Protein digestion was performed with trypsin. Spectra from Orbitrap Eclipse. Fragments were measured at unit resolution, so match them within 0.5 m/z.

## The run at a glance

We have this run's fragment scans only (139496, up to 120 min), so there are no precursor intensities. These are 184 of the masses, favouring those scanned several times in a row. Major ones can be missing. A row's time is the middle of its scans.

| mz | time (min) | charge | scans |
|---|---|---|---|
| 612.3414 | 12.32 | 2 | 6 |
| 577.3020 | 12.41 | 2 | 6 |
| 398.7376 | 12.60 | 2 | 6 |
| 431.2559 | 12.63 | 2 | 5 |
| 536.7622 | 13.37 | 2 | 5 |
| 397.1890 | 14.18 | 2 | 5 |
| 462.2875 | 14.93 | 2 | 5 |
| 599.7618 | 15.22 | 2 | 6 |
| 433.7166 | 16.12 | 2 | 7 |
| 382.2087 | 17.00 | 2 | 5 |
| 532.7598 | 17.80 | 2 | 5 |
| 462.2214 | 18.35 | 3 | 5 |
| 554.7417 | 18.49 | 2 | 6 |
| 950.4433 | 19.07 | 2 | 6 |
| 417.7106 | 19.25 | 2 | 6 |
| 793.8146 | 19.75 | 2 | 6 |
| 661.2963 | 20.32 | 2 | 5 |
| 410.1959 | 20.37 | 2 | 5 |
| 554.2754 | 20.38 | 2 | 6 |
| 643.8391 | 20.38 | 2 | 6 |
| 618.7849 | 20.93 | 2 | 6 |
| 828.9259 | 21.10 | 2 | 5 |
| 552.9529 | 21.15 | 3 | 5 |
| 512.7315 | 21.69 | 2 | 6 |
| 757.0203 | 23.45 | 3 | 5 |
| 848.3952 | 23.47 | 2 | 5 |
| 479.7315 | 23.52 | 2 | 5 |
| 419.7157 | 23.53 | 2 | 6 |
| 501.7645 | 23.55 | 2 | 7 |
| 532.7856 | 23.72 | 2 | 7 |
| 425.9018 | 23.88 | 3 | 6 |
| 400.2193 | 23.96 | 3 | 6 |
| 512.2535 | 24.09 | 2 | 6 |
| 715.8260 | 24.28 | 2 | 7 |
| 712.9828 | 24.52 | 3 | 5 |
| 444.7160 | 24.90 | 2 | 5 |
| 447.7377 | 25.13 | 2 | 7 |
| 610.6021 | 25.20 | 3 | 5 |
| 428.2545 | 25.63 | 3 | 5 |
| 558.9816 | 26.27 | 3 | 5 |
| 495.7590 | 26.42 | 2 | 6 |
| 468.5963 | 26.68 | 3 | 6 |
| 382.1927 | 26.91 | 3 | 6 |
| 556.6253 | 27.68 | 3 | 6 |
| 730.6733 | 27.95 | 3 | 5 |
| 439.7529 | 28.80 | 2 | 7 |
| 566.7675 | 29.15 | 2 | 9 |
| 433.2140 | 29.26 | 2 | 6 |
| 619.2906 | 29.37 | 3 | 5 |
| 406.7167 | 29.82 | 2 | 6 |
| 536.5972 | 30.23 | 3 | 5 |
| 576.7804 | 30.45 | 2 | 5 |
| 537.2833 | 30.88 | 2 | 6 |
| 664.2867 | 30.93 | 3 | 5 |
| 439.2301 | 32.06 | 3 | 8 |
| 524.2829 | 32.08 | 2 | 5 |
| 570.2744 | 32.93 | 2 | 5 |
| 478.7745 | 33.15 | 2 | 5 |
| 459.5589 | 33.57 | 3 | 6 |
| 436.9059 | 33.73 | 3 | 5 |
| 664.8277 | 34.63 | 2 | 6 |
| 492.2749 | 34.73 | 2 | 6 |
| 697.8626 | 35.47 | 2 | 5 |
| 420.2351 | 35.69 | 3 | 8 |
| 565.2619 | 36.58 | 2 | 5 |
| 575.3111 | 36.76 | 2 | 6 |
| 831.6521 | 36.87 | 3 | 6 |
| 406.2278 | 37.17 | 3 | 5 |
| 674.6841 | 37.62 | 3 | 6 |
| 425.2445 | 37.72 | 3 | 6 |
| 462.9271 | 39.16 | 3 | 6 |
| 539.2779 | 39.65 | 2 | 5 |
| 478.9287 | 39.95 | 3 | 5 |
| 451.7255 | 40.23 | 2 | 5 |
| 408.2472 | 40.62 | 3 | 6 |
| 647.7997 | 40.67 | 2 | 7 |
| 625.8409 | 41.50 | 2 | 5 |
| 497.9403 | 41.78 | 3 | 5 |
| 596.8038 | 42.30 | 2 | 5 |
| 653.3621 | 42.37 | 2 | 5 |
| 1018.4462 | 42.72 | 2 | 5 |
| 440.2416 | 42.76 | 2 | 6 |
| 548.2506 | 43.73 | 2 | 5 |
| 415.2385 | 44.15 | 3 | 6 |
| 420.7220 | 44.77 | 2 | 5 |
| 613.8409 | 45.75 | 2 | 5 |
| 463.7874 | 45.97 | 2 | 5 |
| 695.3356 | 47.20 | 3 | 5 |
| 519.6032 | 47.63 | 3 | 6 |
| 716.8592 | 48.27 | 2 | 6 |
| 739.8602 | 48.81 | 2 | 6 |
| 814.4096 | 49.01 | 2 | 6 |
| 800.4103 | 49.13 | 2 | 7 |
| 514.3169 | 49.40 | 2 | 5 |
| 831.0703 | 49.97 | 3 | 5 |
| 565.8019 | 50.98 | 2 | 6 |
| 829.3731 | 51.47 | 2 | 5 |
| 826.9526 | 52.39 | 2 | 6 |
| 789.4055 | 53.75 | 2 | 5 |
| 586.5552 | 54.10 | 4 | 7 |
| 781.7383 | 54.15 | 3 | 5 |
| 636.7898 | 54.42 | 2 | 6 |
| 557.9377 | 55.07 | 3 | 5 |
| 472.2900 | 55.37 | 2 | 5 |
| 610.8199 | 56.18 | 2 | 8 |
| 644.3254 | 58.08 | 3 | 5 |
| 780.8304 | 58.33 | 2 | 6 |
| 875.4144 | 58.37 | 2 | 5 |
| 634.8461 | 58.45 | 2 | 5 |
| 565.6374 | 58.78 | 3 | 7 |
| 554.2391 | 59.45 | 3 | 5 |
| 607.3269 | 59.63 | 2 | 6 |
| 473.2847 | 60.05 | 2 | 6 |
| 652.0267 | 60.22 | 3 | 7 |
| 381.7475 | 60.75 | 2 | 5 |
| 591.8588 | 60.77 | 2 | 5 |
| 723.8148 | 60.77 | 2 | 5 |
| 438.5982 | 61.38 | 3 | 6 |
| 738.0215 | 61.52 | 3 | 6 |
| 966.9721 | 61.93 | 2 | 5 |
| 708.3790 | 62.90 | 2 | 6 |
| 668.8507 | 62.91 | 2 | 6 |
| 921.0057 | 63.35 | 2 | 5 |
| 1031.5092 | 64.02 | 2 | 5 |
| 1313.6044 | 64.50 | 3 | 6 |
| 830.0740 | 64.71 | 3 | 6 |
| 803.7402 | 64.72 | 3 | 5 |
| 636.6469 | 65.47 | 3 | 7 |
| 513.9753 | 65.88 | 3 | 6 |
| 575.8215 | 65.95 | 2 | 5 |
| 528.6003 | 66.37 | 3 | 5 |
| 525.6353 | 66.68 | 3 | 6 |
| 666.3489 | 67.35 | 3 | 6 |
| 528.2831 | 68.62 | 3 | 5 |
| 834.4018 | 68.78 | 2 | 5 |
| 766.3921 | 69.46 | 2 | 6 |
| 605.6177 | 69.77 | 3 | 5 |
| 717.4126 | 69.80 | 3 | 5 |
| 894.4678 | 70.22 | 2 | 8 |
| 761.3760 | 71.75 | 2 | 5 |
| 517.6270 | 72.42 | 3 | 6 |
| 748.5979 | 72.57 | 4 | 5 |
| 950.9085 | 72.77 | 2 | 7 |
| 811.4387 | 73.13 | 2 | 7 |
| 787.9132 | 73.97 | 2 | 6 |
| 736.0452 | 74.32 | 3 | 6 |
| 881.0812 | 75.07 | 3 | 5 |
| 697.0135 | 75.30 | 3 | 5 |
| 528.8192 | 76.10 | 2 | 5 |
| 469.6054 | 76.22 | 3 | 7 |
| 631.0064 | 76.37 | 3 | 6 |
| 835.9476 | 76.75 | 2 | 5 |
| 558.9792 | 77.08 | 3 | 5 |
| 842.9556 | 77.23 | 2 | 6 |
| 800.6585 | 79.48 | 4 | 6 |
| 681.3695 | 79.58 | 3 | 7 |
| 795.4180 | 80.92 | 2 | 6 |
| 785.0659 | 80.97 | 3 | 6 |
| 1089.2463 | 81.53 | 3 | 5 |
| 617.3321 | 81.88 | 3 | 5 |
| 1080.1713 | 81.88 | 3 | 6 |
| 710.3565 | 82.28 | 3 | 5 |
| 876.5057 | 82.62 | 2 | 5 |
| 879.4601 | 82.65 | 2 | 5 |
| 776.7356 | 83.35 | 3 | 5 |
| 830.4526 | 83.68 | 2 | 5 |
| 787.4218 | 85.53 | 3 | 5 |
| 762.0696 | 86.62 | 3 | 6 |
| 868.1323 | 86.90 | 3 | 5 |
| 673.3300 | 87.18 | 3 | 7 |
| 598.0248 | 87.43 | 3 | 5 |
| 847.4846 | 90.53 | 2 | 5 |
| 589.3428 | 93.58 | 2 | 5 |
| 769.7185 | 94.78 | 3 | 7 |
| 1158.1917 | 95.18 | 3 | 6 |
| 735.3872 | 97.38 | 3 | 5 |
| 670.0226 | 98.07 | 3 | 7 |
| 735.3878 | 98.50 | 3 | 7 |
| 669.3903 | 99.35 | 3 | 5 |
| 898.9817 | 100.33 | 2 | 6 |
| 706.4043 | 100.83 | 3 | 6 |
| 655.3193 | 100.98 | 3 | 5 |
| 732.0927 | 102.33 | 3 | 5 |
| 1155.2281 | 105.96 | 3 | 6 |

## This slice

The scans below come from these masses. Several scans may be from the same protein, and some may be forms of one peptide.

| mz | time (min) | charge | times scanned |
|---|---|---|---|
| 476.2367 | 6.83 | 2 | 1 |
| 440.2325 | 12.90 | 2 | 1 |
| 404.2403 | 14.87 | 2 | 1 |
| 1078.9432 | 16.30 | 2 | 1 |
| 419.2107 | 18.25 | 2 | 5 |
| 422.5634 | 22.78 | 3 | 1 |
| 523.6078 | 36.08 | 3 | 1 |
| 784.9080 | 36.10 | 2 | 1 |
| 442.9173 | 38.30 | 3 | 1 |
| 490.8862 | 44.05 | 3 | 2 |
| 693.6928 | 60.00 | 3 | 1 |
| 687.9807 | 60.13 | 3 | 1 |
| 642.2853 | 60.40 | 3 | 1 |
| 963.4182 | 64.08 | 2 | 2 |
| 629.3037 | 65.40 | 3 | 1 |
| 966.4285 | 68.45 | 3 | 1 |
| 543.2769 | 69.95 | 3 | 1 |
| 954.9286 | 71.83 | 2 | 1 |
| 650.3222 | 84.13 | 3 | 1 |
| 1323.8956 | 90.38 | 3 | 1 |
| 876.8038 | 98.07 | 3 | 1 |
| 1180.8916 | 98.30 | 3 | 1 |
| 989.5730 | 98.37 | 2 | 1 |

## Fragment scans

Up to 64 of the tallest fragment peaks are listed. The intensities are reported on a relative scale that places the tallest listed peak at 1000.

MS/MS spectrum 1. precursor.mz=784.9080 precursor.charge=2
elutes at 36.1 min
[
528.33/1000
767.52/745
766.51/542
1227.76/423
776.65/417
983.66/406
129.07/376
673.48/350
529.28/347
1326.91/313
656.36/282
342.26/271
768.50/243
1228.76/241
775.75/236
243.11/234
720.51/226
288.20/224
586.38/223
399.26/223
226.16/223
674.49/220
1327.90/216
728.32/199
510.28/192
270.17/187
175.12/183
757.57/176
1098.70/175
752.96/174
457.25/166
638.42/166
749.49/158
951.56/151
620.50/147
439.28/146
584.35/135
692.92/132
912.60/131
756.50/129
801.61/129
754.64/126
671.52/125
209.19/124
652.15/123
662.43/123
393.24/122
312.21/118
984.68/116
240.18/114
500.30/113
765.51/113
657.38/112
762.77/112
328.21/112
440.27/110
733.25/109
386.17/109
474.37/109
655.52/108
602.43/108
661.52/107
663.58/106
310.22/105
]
Best hit: NKVEDAFYKGELR (secure)
Assigned peaks: y1 at 175.12; b2-17 at 226.16; b2 at 243.11; y2 at 288.20; b3 at 342.26; y3-18 at 399.26; y4 at 474.37; y5-18 at 584.35; b5 at 586.38; y5 at 602.43; y6 at 765.51; y7 at 912.60; y8 at 983.66; y8+i at 984.68; y9 at 1098.70; y10 at 1227.76; y10+i at 1228.76; y11 at 1326.91; y11+i at 1327.90

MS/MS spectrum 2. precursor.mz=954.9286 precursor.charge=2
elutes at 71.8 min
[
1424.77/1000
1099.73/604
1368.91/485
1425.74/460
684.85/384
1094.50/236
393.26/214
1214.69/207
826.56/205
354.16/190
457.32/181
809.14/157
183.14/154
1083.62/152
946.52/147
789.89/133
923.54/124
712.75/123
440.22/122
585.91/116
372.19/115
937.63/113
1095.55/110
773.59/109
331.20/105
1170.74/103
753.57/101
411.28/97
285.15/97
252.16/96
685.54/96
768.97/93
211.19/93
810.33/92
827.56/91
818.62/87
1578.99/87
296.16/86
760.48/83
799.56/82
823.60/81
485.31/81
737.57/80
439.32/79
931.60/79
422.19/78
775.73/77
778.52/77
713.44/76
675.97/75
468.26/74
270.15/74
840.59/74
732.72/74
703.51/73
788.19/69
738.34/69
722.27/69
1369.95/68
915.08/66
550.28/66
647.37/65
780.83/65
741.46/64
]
Best hit: EANGLPIMESNC[+57.0215]FDPSK (probable)
Assigned peaks: b2-18 at 183.14; y3 at 331.20; b4-18 at 354.16; b4 at 372.19; a5 at 457.32; b5-17 at 468.26; b5 at 485.31; y6 at 753.57; y13-18^2 at 760.48; b8 at 826.56; b8+i at 827.56; b9-18 or y8-17 at 937.63; y9 at 1083.62; y10 at 1214.69; y12 at 1424.77; y12+i at 1425.74; b14 at 1578.99

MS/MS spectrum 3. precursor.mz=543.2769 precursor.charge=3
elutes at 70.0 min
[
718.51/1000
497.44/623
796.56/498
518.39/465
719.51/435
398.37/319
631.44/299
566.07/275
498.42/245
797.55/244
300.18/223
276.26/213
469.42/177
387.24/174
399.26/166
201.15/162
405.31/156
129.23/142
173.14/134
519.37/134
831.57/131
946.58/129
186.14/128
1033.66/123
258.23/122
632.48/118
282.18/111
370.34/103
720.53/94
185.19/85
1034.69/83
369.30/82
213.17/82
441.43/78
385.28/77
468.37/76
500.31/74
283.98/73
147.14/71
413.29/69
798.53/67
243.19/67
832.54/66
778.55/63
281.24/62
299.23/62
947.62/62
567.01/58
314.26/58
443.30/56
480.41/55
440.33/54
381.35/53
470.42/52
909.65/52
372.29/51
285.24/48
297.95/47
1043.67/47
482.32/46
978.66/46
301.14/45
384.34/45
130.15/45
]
Best hit: unidentified

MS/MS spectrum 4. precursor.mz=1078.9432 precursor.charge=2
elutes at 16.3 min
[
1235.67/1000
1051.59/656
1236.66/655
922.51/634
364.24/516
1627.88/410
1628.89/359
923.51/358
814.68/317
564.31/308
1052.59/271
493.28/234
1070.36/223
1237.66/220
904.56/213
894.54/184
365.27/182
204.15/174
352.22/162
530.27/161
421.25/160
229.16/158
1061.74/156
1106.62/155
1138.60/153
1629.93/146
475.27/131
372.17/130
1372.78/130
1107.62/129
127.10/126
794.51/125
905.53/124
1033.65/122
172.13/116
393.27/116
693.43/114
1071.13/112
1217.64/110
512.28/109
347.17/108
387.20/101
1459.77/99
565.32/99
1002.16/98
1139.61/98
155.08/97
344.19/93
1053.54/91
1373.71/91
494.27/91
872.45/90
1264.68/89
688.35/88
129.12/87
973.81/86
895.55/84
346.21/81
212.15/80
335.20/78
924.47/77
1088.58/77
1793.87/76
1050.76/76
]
Best hit: none found

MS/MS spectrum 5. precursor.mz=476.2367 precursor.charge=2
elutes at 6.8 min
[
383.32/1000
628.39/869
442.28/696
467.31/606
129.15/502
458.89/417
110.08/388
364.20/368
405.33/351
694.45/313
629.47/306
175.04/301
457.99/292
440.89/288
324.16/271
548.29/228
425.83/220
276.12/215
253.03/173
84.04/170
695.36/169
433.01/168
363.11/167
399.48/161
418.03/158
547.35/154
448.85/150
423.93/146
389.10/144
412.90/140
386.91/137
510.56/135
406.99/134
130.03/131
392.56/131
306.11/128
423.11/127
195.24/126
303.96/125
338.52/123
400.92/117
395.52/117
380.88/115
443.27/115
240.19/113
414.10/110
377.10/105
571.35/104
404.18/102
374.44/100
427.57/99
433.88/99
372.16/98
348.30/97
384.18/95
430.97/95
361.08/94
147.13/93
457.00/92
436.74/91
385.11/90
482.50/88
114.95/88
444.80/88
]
Best hit: ADHGEPIGR (secure)
Assigned peaks: imm H at 110.08; y1 at 175.04; b3-18 at 306.11; b3 at 324.16; b4-18 at 363.11; y7^2 at 383.32; y8^2 at 440.89; y4 at 442.28; y4+i at 443.27; parent-18^2 at 467.31; y5 at 571.35; y6 at 628.39; y6+i at 629.47

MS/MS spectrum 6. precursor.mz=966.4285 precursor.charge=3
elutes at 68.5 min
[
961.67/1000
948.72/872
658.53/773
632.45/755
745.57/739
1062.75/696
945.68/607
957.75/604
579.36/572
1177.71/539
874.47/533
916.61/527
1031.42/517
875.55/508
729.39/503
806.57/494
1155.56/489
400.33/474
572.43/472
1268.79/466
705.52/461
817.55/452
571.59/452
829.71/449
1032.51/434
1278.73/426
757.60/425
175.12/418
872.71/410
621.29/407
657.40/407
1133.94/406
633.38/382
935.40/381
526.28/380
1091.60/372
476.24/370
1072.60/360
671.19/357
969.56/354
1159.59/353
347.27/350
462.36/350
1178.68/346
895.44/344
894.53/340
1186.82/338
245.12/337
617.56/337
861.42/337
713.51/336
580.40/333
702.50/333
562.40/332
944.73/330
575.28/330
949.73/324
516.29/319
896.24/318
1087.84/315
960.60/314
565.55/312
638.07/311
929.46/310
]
Best hit: DENEKIWDEDEESTDTSEIGVETVK (secure)
Assigned peaks: b2 at 245.12; y3 at 347.27; y4 at 476.24; y6 at 632.45; y6+i at 633.38; b10^2 at 638.07; b11^2 at 702.50; b6 at 729.39; y7 at 745.57; y8 at 874.47; y9 at 961.67; y10 at 1062.75; b9 at 1159.59; y11 at 1177.71; y11+i at 1178.68; y12 at 1278.73

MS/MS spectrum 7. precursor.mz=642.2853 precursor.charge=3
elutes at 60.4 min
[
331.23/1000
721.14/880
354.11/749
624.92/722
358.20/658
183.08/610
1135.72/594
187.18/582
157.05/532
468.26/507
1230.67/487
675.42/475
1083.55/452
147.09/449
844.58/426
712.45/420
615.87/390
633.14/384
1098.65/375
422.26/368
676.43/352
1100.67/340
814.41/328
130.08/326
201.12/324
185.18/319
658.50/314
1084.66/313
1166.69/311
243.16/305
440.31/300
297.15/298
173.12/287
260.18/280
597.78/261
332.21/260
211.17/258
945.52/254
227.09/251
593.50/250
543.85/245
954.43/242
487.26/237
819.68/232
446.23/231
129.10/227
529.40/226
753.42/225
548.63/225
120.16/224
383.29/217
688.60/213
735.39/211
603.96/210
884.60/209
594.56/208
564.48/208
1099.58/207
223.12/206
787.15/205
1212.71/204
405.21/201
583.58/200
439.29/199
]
Compared with scan 2, the neutral mass is about 15.99 Da heavier. The peaks in common include scan 2's y3, y6 and y9.
Best hit: EANGLPIM[+15.9949]ESNC[+57.0215]FDPSK (secure)
Assigned peaks: imm F at 120.16; y1-18 at 129.10; y1 at 147.09; a2 at 173.12; b2-18 at 183.08; b2 at 201.12; b3-18 or y5^2 at 297.15; y3 at 331.23; y4 at 446.23; b5-17 at 468.26; y10^2 at 615.87; y12^2 at 721.14; y6-18 at 735.39; y6 at 753.42; y8 at 954.43; y9 at 1083.55; y9+i at 1084.66

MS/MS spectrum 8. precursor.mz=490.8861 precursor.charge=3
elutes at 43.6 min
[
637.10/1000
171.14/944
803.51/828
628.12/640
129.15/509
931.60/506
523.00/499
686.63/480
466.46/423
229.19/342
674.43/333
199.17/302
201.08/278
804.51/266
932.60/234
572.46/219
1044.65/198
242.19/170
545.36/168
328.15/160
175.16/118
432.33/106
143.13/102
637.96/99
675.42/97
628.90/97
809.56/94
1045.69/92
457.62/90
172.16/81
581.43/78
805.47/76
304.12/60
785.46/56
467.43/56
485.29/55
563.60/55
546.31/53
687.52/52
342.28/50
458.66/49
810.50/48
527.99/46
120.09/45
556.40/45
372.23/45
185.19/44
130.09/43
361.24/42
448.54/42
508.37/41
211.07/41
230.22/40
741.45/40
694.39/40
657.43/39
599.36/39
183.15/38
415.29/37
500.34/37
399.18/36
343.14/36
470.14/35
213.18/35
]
Best hit: no reliable match

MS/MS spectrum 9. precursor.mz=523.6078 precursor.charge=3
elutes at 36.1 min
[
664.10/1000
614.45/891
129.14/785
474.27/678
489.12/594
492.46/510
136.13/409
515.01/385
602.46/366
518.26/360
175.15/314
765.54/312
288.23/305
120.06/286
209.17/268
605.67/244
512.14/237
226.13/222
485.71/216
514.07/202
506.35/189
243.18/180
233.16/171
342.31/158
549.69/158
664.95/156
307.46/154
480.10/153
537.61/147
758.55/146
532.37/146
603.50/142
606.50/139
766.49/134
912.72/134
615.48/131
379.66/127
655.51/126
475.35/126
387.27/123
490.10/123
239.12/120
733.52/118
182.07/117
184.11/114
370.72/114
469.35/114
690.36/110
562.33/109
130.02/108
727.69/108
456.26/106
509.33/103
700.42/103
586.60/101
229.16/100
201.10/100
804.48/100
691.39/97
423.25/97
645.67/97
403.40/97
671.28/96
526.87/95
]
The same neutral mass as scan 1, in a different charge state and at about the same time. The peaks in common include scan 1's b2, b3, y1, y2, y4, y5 and y6.
Best hit: NKVEDAFYKGELR (secure)
Assigned peaks: imm F at 120.06; imm Y at 136.13; y1 at 175.15; y3^2 at 209.17; b2-17 at 226.13; b2 at 243.18; y2 at 288.23; b3 at 342.31; y4-18 at 456.26; y4 at 474.27; y4+i at 475.35; y8^2 at 492.46; y5 at 602.46; y5+i at 603.50; y10^2 at 614.45; y11^2 at 664.10; y6 at 765.54; y6+i at 766.49; b7 at 804.48

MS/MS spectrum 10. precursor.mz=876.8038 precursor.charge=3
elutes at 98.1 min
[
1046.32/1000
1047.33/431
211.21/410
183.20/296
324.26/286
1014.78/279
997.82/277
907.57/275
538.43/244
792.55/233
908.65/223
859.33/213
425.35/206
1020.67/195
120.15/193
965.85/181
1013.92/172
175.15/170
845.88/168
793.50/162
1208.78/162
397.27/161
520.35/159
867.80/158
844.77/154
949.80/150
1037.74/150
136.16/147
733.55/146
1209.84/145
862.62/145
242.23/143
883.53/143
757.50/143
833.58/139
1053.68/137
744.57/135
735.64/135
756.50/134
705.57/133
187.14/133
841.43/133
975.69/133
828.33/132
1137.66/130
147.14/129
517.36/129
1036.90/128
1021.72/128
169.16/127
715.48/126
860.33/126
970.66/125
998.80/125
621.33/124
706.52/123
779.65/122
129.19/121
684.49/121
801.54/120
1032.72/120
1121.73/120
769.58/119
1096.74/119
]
Best hit: LTPLLPPPLTDM[+15.9949]DSTLDSSTGSLLK (probable)
Assigned peaks: y1-18 at 129.19; y1 at 147.14; a2 or y3^2 at 187.14; y2-18 at 242.23; b4 at 425.35; y5 at 517.36; b5 at 538.43; y7 at 705.57; y8 at 792.55; y9 at 907.57; y19^2 at 997.82; y10 at 1020.67; y10+i at 1021.72; y20^2 at 1046.32; y11 at 1121.73; y12 at 1208.78; y12+i at 1209.84

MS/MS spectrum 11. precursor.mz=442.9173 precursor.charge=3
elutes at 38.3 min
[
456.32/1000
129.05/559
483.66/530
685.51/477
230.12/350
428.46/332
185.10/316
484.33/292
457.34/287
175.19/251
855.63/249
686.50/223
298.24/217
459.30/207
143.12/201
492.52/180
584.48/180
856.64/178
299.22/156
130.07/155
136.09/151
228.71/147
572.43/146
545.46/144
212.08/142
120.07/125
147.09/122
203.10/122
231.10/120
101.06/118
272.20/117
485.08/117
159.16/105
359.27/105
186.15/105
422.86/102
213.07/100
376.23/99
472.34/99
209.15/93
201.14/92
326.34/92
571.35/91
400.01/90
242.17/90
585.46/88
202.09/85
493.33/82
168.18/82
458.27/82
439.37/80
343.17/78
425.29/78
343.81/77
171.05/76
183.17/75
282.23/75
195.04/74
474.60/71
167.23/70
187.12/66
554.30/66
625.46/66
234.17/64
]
Best hit: SPSALSPTQVAIR (favoured)
Assigned peaks: b2-18 at 167.23; y1 at 175.19; b2 at 185.10; y4^2 at 230.12; b3 or b6^2 at 272.20; b4 at 343.17; y3 at 359.27; b5 at 456.32; b5+i at 457.34

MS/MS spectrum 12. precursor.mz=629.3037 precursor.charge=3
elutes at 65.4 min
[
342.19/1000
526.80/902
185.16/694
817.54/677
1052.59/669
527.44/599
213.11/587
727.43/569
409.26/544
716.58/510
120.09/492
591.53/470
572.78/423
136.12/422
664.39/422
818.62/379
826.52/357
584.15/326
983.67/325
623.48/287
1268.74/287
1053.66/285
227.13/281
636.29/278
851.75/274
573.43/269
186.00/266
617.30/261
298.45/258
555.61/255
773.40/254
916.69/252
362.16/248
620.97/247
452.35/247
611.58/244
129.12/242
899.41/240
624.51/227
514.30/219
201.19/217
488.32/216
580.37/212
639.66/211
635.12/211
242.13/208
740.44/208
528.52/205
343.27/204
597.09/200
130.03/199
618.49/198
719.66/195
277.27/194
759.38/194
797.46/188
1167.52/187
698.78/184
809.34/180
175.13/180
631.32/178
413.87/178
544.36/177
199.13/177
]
Best hit: DPEIYTDPEVFKYNR (secure)
Assigned peaks: imm F at 120.09; imm Y at 136.12; y1 at 175.13; a2 at 185.16; b2 at 213.11; b3 at 342.19; y6^2 at 413.87; y3 at 452.35; y8^2 at 526.80; y4 at 580.37; y9^2 at 584.15; parent-18^3 at 623.48; y10^2 at 635.12; y11^2 at 716.58; y5 at 727.43; y6 at 826.52; y8 at 1052.59; y8+i at 1053.66; y9 at 1167.52; y10 at 1268.74

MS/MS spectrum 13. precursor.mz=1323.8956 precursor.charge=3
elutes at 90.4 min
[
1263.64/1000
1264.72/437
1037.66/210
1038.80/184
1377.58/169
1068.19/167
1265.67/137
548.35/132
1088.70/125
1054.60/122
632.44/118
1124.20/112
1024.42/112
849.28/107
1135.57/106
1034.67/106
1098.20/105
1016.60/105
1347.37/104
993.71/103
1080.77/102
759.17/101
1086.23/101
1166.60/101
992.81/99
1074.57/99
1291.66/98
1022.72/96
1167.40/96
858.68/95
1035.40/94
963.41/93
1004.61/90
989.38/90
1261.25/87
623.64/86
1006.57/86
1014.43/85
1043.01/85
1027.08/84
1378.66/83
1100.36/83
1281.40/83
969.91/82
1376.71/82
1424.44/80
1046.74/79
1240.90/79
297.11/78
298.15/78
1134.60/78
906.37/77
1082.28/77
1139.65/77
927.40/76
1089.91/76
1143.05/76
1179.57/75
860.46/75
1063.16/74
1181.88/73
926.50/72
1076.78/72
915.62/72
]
Best hit: DLIETC[+57.0215]C[+57.0215]AAGQQWAIDNDEC[+57.0215]LEIPESGTEDNVC[+57.0215]R isolated at M+1 (uncertain)
Assigned peaks: y4 at 548.35; y11^2 at 632.44; b8 at 963.41; a9 at 1006.57; b9-18 at 1016.60; b18-18^2 at 1022.72; b9 at 1034.67; y9 at 1037.66; y10 at 1166.60; y11 at 1263.64; y11+i at 1264.72; y12 at 1376.71

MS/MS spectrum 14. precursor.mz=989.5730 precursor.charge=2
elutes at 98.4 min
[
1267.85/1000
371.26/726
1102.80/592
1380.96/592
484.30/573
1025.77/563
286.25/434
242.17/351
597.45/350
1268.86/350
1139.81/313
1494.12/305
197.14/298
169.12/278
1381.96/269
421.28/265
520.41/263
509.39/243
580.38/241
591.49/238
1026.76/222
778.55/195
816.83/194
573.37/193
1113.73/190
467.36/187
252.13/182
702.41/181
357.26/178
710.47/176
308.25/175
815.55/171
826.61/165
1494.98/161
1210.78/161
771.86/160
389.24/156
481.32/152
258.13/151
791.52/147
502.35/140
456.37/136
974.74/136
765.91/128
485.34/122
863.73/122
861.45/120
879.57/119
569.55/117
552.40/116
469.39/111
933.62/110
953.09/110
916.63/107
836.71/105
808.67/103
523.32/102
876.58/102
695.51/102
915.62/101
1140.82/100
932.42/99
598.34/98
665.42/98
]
Best hit: IQEIILGANPLLEAIGNAK isolated at M+1 (probable)
Assigned peaks: b2 at 242.17; b3 at 371.26; y4 at 389.24; a4 at 456.37; b4-17 at 467.36; b4 at 484.30; b4+i at 485.34; y5 at 502.35; a5 at 569.55; y6 at 573.37; b5-17 at 580.38; b5 at 597.45; b5+i at 598.34; y7 at 702.41; b6 at 710.47; y8 at 815.55; y10 at 1025.77; y10+i at 1026.76; y11 at 1139.81; y11+i at 1140.82; y12 at 1210.78; y13 at 1267.85; y13+i at 1268.86; y14 at 1380.96; y14+i at 1381.96; y15 at 1494.12; y15+i at 1494.98

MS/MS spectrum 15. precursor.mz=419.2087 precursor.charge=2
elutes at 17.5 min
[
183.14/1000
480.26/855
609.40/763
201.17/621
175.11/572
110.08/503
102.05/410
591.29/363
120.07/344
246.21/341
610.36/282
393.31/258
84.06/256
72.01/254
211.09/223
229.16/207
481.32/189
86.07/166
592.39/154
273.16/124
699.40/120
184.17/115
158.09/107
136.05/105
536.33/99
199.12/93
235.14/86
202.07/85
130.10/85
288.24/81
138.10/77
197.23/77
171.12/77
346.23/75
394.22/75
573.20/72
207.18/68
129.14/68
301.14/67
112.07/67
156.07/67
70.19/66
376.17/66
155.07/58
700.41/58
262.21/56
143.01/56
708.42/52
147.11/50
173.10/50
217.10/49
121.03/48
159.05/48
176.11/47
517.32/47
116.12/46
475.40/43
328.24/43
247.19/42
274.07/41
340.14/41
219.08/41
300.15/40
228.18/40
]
Best hit: EVESFAR (probable)
Assigned peaks: imm V at 72.01; a1 at 102.05; imm F at 120.07; y1-17 at 158.09; y1 at 175.11; a2 at 201.17; b2-18 at 211.09; y2-18 at 228.18; b2 at 229.16; y2 at 246.21; b3-18 at 340.14; y3-17 at 376.17; y3 at 393.31; y3+i at 394.22; y4 at 480.26; y4+i at 481.32; y5 at 609.40; y5+i at 610.36; y6 at 708.42

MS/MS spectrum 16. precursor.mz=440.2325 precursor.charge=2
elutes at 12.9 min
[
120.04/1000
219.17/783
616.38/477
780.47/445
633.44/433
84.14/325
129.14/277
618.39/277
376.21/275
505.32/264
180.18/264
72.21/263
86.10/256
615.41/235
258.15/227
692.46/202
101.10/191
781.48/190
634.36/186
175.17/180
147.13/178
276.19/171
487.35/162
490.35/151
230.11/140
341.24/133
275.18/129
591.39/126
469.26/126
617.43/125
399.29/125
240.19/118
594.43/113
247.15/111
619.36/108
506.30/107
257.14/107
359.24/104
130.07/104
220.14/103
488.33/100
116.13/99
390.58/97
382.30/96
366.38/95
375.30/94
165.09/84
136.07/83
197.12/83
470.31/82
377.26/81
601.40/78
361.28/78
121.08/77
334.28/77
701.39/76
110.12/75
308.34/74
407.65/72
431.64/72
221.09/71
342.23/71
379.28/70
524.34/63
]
Best hit: VFQETQK (probable)
Assigned peaks: imm F at 120.04; y1-18 at 129.14; y1 at 147.13; a2 at 219.17; b2 at 247.15; y2-17 at 258.15; y2 at 275.18; y5-18^2 at 308.34; y3-17 at 359.24; b3 at 375.30; y3 at 376.21; y3+i at 377.26; b4-17 or y4-18 at 487.35; y4 at 505.32; y4+i at 506.30; y5-17 at 616.38; y5-17+i at 617.43; y5 at 633.44; y5+i at 634.36; y6 at 780.47; y6+i at 781.48

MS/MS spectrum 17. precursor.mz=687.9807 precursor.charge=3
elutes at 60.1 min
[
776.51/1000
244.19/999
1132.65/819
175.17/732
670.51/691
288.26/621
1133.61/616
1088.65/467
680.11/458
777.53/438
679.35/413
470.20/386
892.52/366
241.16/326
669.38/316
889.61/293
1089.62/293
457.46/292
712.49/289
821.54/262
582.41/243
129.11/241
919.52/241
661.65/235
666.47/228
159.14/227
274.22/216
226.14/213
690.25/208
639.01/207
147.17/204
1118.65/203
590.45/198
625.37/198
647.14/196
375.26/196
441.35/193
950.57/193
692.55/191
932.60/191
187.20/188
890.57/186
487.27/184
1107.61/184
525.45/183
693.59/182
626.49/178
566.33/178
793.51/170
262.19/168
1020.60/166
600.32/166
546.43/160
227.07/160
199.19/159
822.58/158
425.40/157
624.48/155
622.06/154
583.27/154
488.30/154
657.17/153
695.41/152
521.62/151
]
Best hit: DRYM[+15.9949]SPM[+15.9949]EAQEFGILDK (probable)
Assigned peaks: y1-18 at 129.11; y1 at 147.17; a2 at 244.19; y2 at 262.19; y3 at 375.26; b7^2 at 457.46; b4 at 582.41; b5 at 669.38; y6 at 692.55; y7 at 821.54; y7+i at 822.58; y9 at 1020.60

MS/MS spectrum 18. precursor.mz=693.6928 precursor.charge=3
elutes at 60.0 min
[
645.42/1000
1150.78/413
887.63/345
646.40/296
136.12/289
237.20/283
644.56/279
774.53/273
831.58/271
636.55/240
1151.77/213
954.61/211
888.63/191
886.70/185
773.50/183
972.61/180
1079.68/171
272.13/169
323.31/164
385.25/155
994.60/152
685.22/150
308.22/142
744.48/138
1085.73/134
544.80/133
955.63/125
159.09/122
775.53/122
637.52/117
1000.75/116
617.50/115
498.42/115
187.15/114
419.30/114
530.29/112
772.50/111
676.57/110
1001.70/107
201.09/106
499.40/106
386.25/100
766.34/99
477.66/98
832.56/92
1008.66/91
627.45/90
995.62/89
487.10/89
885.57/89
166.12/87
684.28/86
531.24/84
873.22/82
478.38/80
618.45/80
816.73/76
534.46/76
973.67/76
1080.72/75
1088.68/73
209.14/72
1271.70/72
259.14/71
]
Best hit: NSVKVDELSLYSVPEGQSK (secure)
Assigned peaks: imm Y at 136.12; y6^2 at 323.31; y4 at 419.30; b9^2 at 487.10; b10-18^2 at 534.46; y6-18 at 627.45; y6 at 645.42; y6+i at 646.40; y7 at 744.48; b7 at 772.50; y8 at 831.58; y8+i at 832.56; b8 at 885.57; b9-18 at 954.61; b9-18+i at 955.63; b9 at 972.61; b9+i at 973.67; y9 at 994.60; y9+i at 995.62; b10 at 1085.73

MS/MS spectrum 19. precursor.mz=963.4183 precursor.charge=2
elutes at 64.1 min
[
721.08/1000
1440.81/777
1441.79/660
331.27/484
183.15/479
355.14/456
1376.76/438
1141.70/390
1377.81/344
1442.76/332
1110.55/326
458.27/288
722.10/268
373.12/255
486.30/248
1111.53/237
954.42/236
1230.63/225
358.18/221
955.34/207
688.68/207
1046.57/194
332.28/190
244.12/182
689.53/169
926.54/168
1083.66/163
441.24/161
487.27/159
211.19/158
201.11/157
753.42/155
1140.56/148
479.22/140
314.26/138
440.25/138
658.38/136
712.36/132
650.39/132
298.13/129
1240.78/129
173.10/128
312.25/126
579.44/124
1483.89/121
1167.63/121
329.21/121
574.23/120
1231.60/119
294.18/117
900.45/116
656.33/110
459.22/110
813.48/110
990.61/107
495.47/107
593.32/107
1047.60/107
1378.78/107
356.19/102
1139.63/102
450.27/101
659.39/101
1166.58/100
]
Compared with scan 7, this peptide measures about 0.99 Da heavier. The peaks in common include that scan's b2, y3, y6, y9 and y12^2.
Best hit: EAN[+0.9840]GLPIM[+15.9949]ESNC[+57.0215]FDPSK (secure)
Assigned peaks: a2 at 173.10; b2-18 at 183.15; b2 at 201.11; b3-18 at 298.13; y3-17 at 314.26; y3 at 331.27; b4-18 at 355.14; b4 at 373.12; a5 at 458.27; b5 at 486.30; y5 at 593.32; y12^2 at 721.08; y6 at 753.42; y9 at 1083.66; y10 at 1230.63; y10+i at 1231.60; y12 at 1440.81; y12+i at 1441.79

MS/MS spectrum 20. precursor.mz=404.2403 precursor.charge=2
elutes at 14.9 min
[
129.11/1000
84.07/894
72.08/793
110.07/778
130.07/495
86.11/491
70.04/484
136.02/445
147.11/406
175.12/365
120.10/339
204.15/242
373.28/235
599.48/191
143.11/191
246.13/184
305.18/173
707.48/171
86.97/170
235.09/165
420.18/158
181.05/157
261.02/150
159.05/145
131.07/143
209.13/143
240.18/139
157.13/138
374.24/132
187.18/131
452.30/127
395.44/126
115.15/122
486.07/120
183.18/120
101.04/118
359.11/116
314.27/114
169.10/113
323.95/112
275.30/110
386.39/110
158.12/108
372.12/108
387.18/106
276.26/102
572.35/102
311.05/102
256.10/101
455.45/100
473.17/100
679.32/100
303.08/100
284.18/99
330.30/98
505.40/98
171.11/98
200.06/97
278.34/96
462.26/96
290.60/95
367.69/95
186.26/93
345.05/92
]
Best hit: KNIFTGK (favoured)
Assigned peaks: imm L/I at 86.11; a1 at 101.04; imm F at 120.10; y1-18 at 129.11; y1 at 147.11; y2 at 204.15; y3 at 305.18; parent-18^2 at 395.44; y4 at 452.30; y6 at 679.32

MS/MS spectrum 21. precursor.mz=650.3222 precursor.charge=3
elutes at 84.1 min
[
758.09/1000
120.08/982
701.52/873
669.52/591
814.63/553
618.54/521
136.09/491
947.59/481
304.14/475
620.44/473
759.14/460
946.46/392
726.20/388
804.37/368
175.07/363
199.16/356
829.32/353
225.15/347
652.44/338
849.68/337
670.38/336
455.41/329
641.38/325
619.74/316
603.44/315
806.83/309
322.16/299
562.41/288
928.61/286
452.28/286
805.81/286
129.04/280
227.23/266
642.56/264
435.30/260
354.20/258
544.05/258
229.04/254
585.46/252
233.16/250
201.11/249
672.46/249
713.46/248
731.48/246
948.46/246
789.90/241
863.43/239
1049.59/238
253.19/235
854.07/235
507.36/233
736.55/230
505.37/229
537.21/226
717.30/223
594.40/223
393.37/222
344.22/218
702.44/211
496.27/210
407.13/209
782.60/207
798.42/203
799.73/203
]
Best hit: SSFIIYDIM[+15.9949]NELM[+15.9949]GKR (secure)
Assigned peaks: imm F at 120.08; imm Y at 136.09; y1 or b2 at 175.07; b3-18 at 304.14; b3 at 322.16; b4 at 435.30; y4 at 507.36; b9^2 at 544.05; y9^2 at 562.41; y5 at 620.44; y11^2 at 701.52; y6-18 at 731.48; y12^2 at 758.09; a7 at 798.42; y13^2 at 814.63; y7 at 863.43

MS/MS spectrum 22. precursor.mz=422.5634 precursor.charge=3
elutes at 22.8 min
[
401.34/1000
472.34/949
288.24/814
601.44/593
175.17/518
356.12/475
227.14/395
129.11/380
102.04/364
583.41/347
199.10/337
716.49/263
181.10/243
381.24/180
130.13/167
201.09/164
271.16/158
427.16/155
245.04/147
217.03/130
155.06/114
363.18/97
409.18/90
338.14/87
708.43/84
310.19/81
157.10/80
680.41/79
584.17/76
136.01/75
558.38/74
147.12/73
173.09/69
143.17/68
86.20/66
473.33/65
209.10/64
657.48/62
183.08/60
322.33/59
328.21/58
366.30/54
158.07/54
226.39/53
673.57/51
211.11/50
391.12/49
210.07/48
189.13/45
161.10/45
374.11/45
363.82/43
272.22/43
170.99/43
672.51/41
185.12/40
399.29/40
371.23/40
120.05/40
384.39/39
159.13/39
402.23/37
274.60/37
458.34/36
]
Best hit: no reliable match

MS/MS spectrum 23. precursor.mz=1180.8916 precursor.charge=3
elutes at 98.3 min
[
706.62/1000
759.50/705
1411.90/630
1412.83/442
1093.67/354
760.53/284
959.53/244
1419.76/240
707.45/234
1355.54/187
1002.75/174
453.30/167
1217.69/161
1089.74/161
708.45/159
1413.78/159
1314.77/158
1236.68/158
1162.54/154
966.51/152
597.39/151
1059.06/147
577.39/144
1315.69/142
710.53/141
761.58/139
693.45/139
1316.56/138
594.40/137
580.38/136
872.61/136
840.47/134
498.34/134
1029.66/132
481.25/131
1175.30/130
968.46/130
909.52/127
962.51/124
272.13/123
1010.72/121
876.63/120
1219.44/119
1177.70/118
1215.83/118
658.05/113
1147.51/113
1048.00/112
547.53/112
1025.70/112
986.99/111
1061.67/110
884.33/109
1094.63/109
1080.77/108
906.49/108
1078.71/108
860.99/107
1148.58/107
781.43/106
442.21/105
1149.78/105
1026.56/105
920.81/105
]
Best hit: GNVQVVLPFM[+15.9949]TQC[+57.0215]YSDSADPPEESIPLC[+57.0215]TLR isolated at M+1 (probable)
Assigned peaks: b5 at 498.34; b6-17 at 580.38; b6 at 597.39; y11^2 at 658.05; b7-17 at 693.45; y12^2 at 706.62; b7 at 710.53; y6 at 759.50; y6+i at 760.53; y7 at 872.61; y8 at 959.53; y18^2 at 1025.70; y10 at 1217.69; y11 at 1314.77; y11+i at 1315.69; y12 at 1411.90; y12+i at 1412.83

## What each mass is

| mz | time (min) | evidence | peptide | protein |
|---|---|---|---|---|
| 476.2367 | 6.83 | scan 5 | ADHGEPIGR | - |
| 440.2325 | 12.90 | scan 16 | VFQETQK | - |
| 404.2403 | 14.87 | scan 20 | KNIFTGK (uncertain) | - |
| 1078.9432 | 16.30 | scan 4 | unlabelled | - |
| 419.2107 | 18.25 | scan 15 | EVESFAR | - |
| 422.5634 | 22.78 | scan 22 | unlabelled | - |
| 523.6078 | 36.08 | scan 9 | NKVEDAFYKGELR | - |
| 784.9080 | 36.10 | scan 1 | NKVEDAFYKGELR | - |
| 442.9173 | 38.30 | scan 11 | SPSALSPTQVAIR (uncertain) | - |
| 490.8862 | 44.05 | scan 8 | unlabelled | - |
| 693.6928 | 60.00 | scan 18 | NSVKVDELSLYSVPEGQSK | - |
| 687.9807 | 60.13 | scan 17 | DRYM[+15.9949]SPM[+15.9949]EAQEFGILDK | - |
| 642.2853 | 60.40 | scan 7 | EANGLPIM[+15.9949]ESNC[+57.0215]FDPSK | - |
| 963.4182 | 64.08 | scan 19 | EAN[+0.9840]GLPIM[+15.9949]ESNC[+57.0215]FDPSK | - |
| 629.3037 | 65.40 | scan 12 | DPEIYTDPEVFKYNR | - |
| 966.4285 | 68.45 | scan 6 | DENEKIWDEDEESTDTSEIGVETVK | - |
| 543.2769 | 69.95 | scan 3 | unlabelled | - |
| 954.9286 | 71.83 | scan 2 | EANGLPIMESNC[+57.0215]FDPSK | - |
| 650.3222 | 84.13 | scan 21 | SSFIIYDIM[+15.9949]NELM[+15.9949]GKR | - |
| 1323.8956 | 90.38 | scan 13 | DLIETC[+57.0215]C[+57.0215]AAGQQWAIDNDEC[+57.0215]LEIPESGTEDNVC[+57.0215]R isolated at M+1 (uncertain) | - |
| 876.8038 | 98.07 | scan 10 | LTPLLPPPLTDM[+15.9949]DSTLDSSTGSLLK | - |
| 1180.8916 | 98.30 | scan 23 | GNVQVVLPFM[+15.9949]TQC[+57.0215]YSDSADPPEESIPLC[+57.0215]TLR isolated at M+1 | - |
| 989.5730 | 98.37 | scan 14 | IQEIILGANPLLEAIGNAK isolated at M+1 | Myosin H (A0A125YQD4) |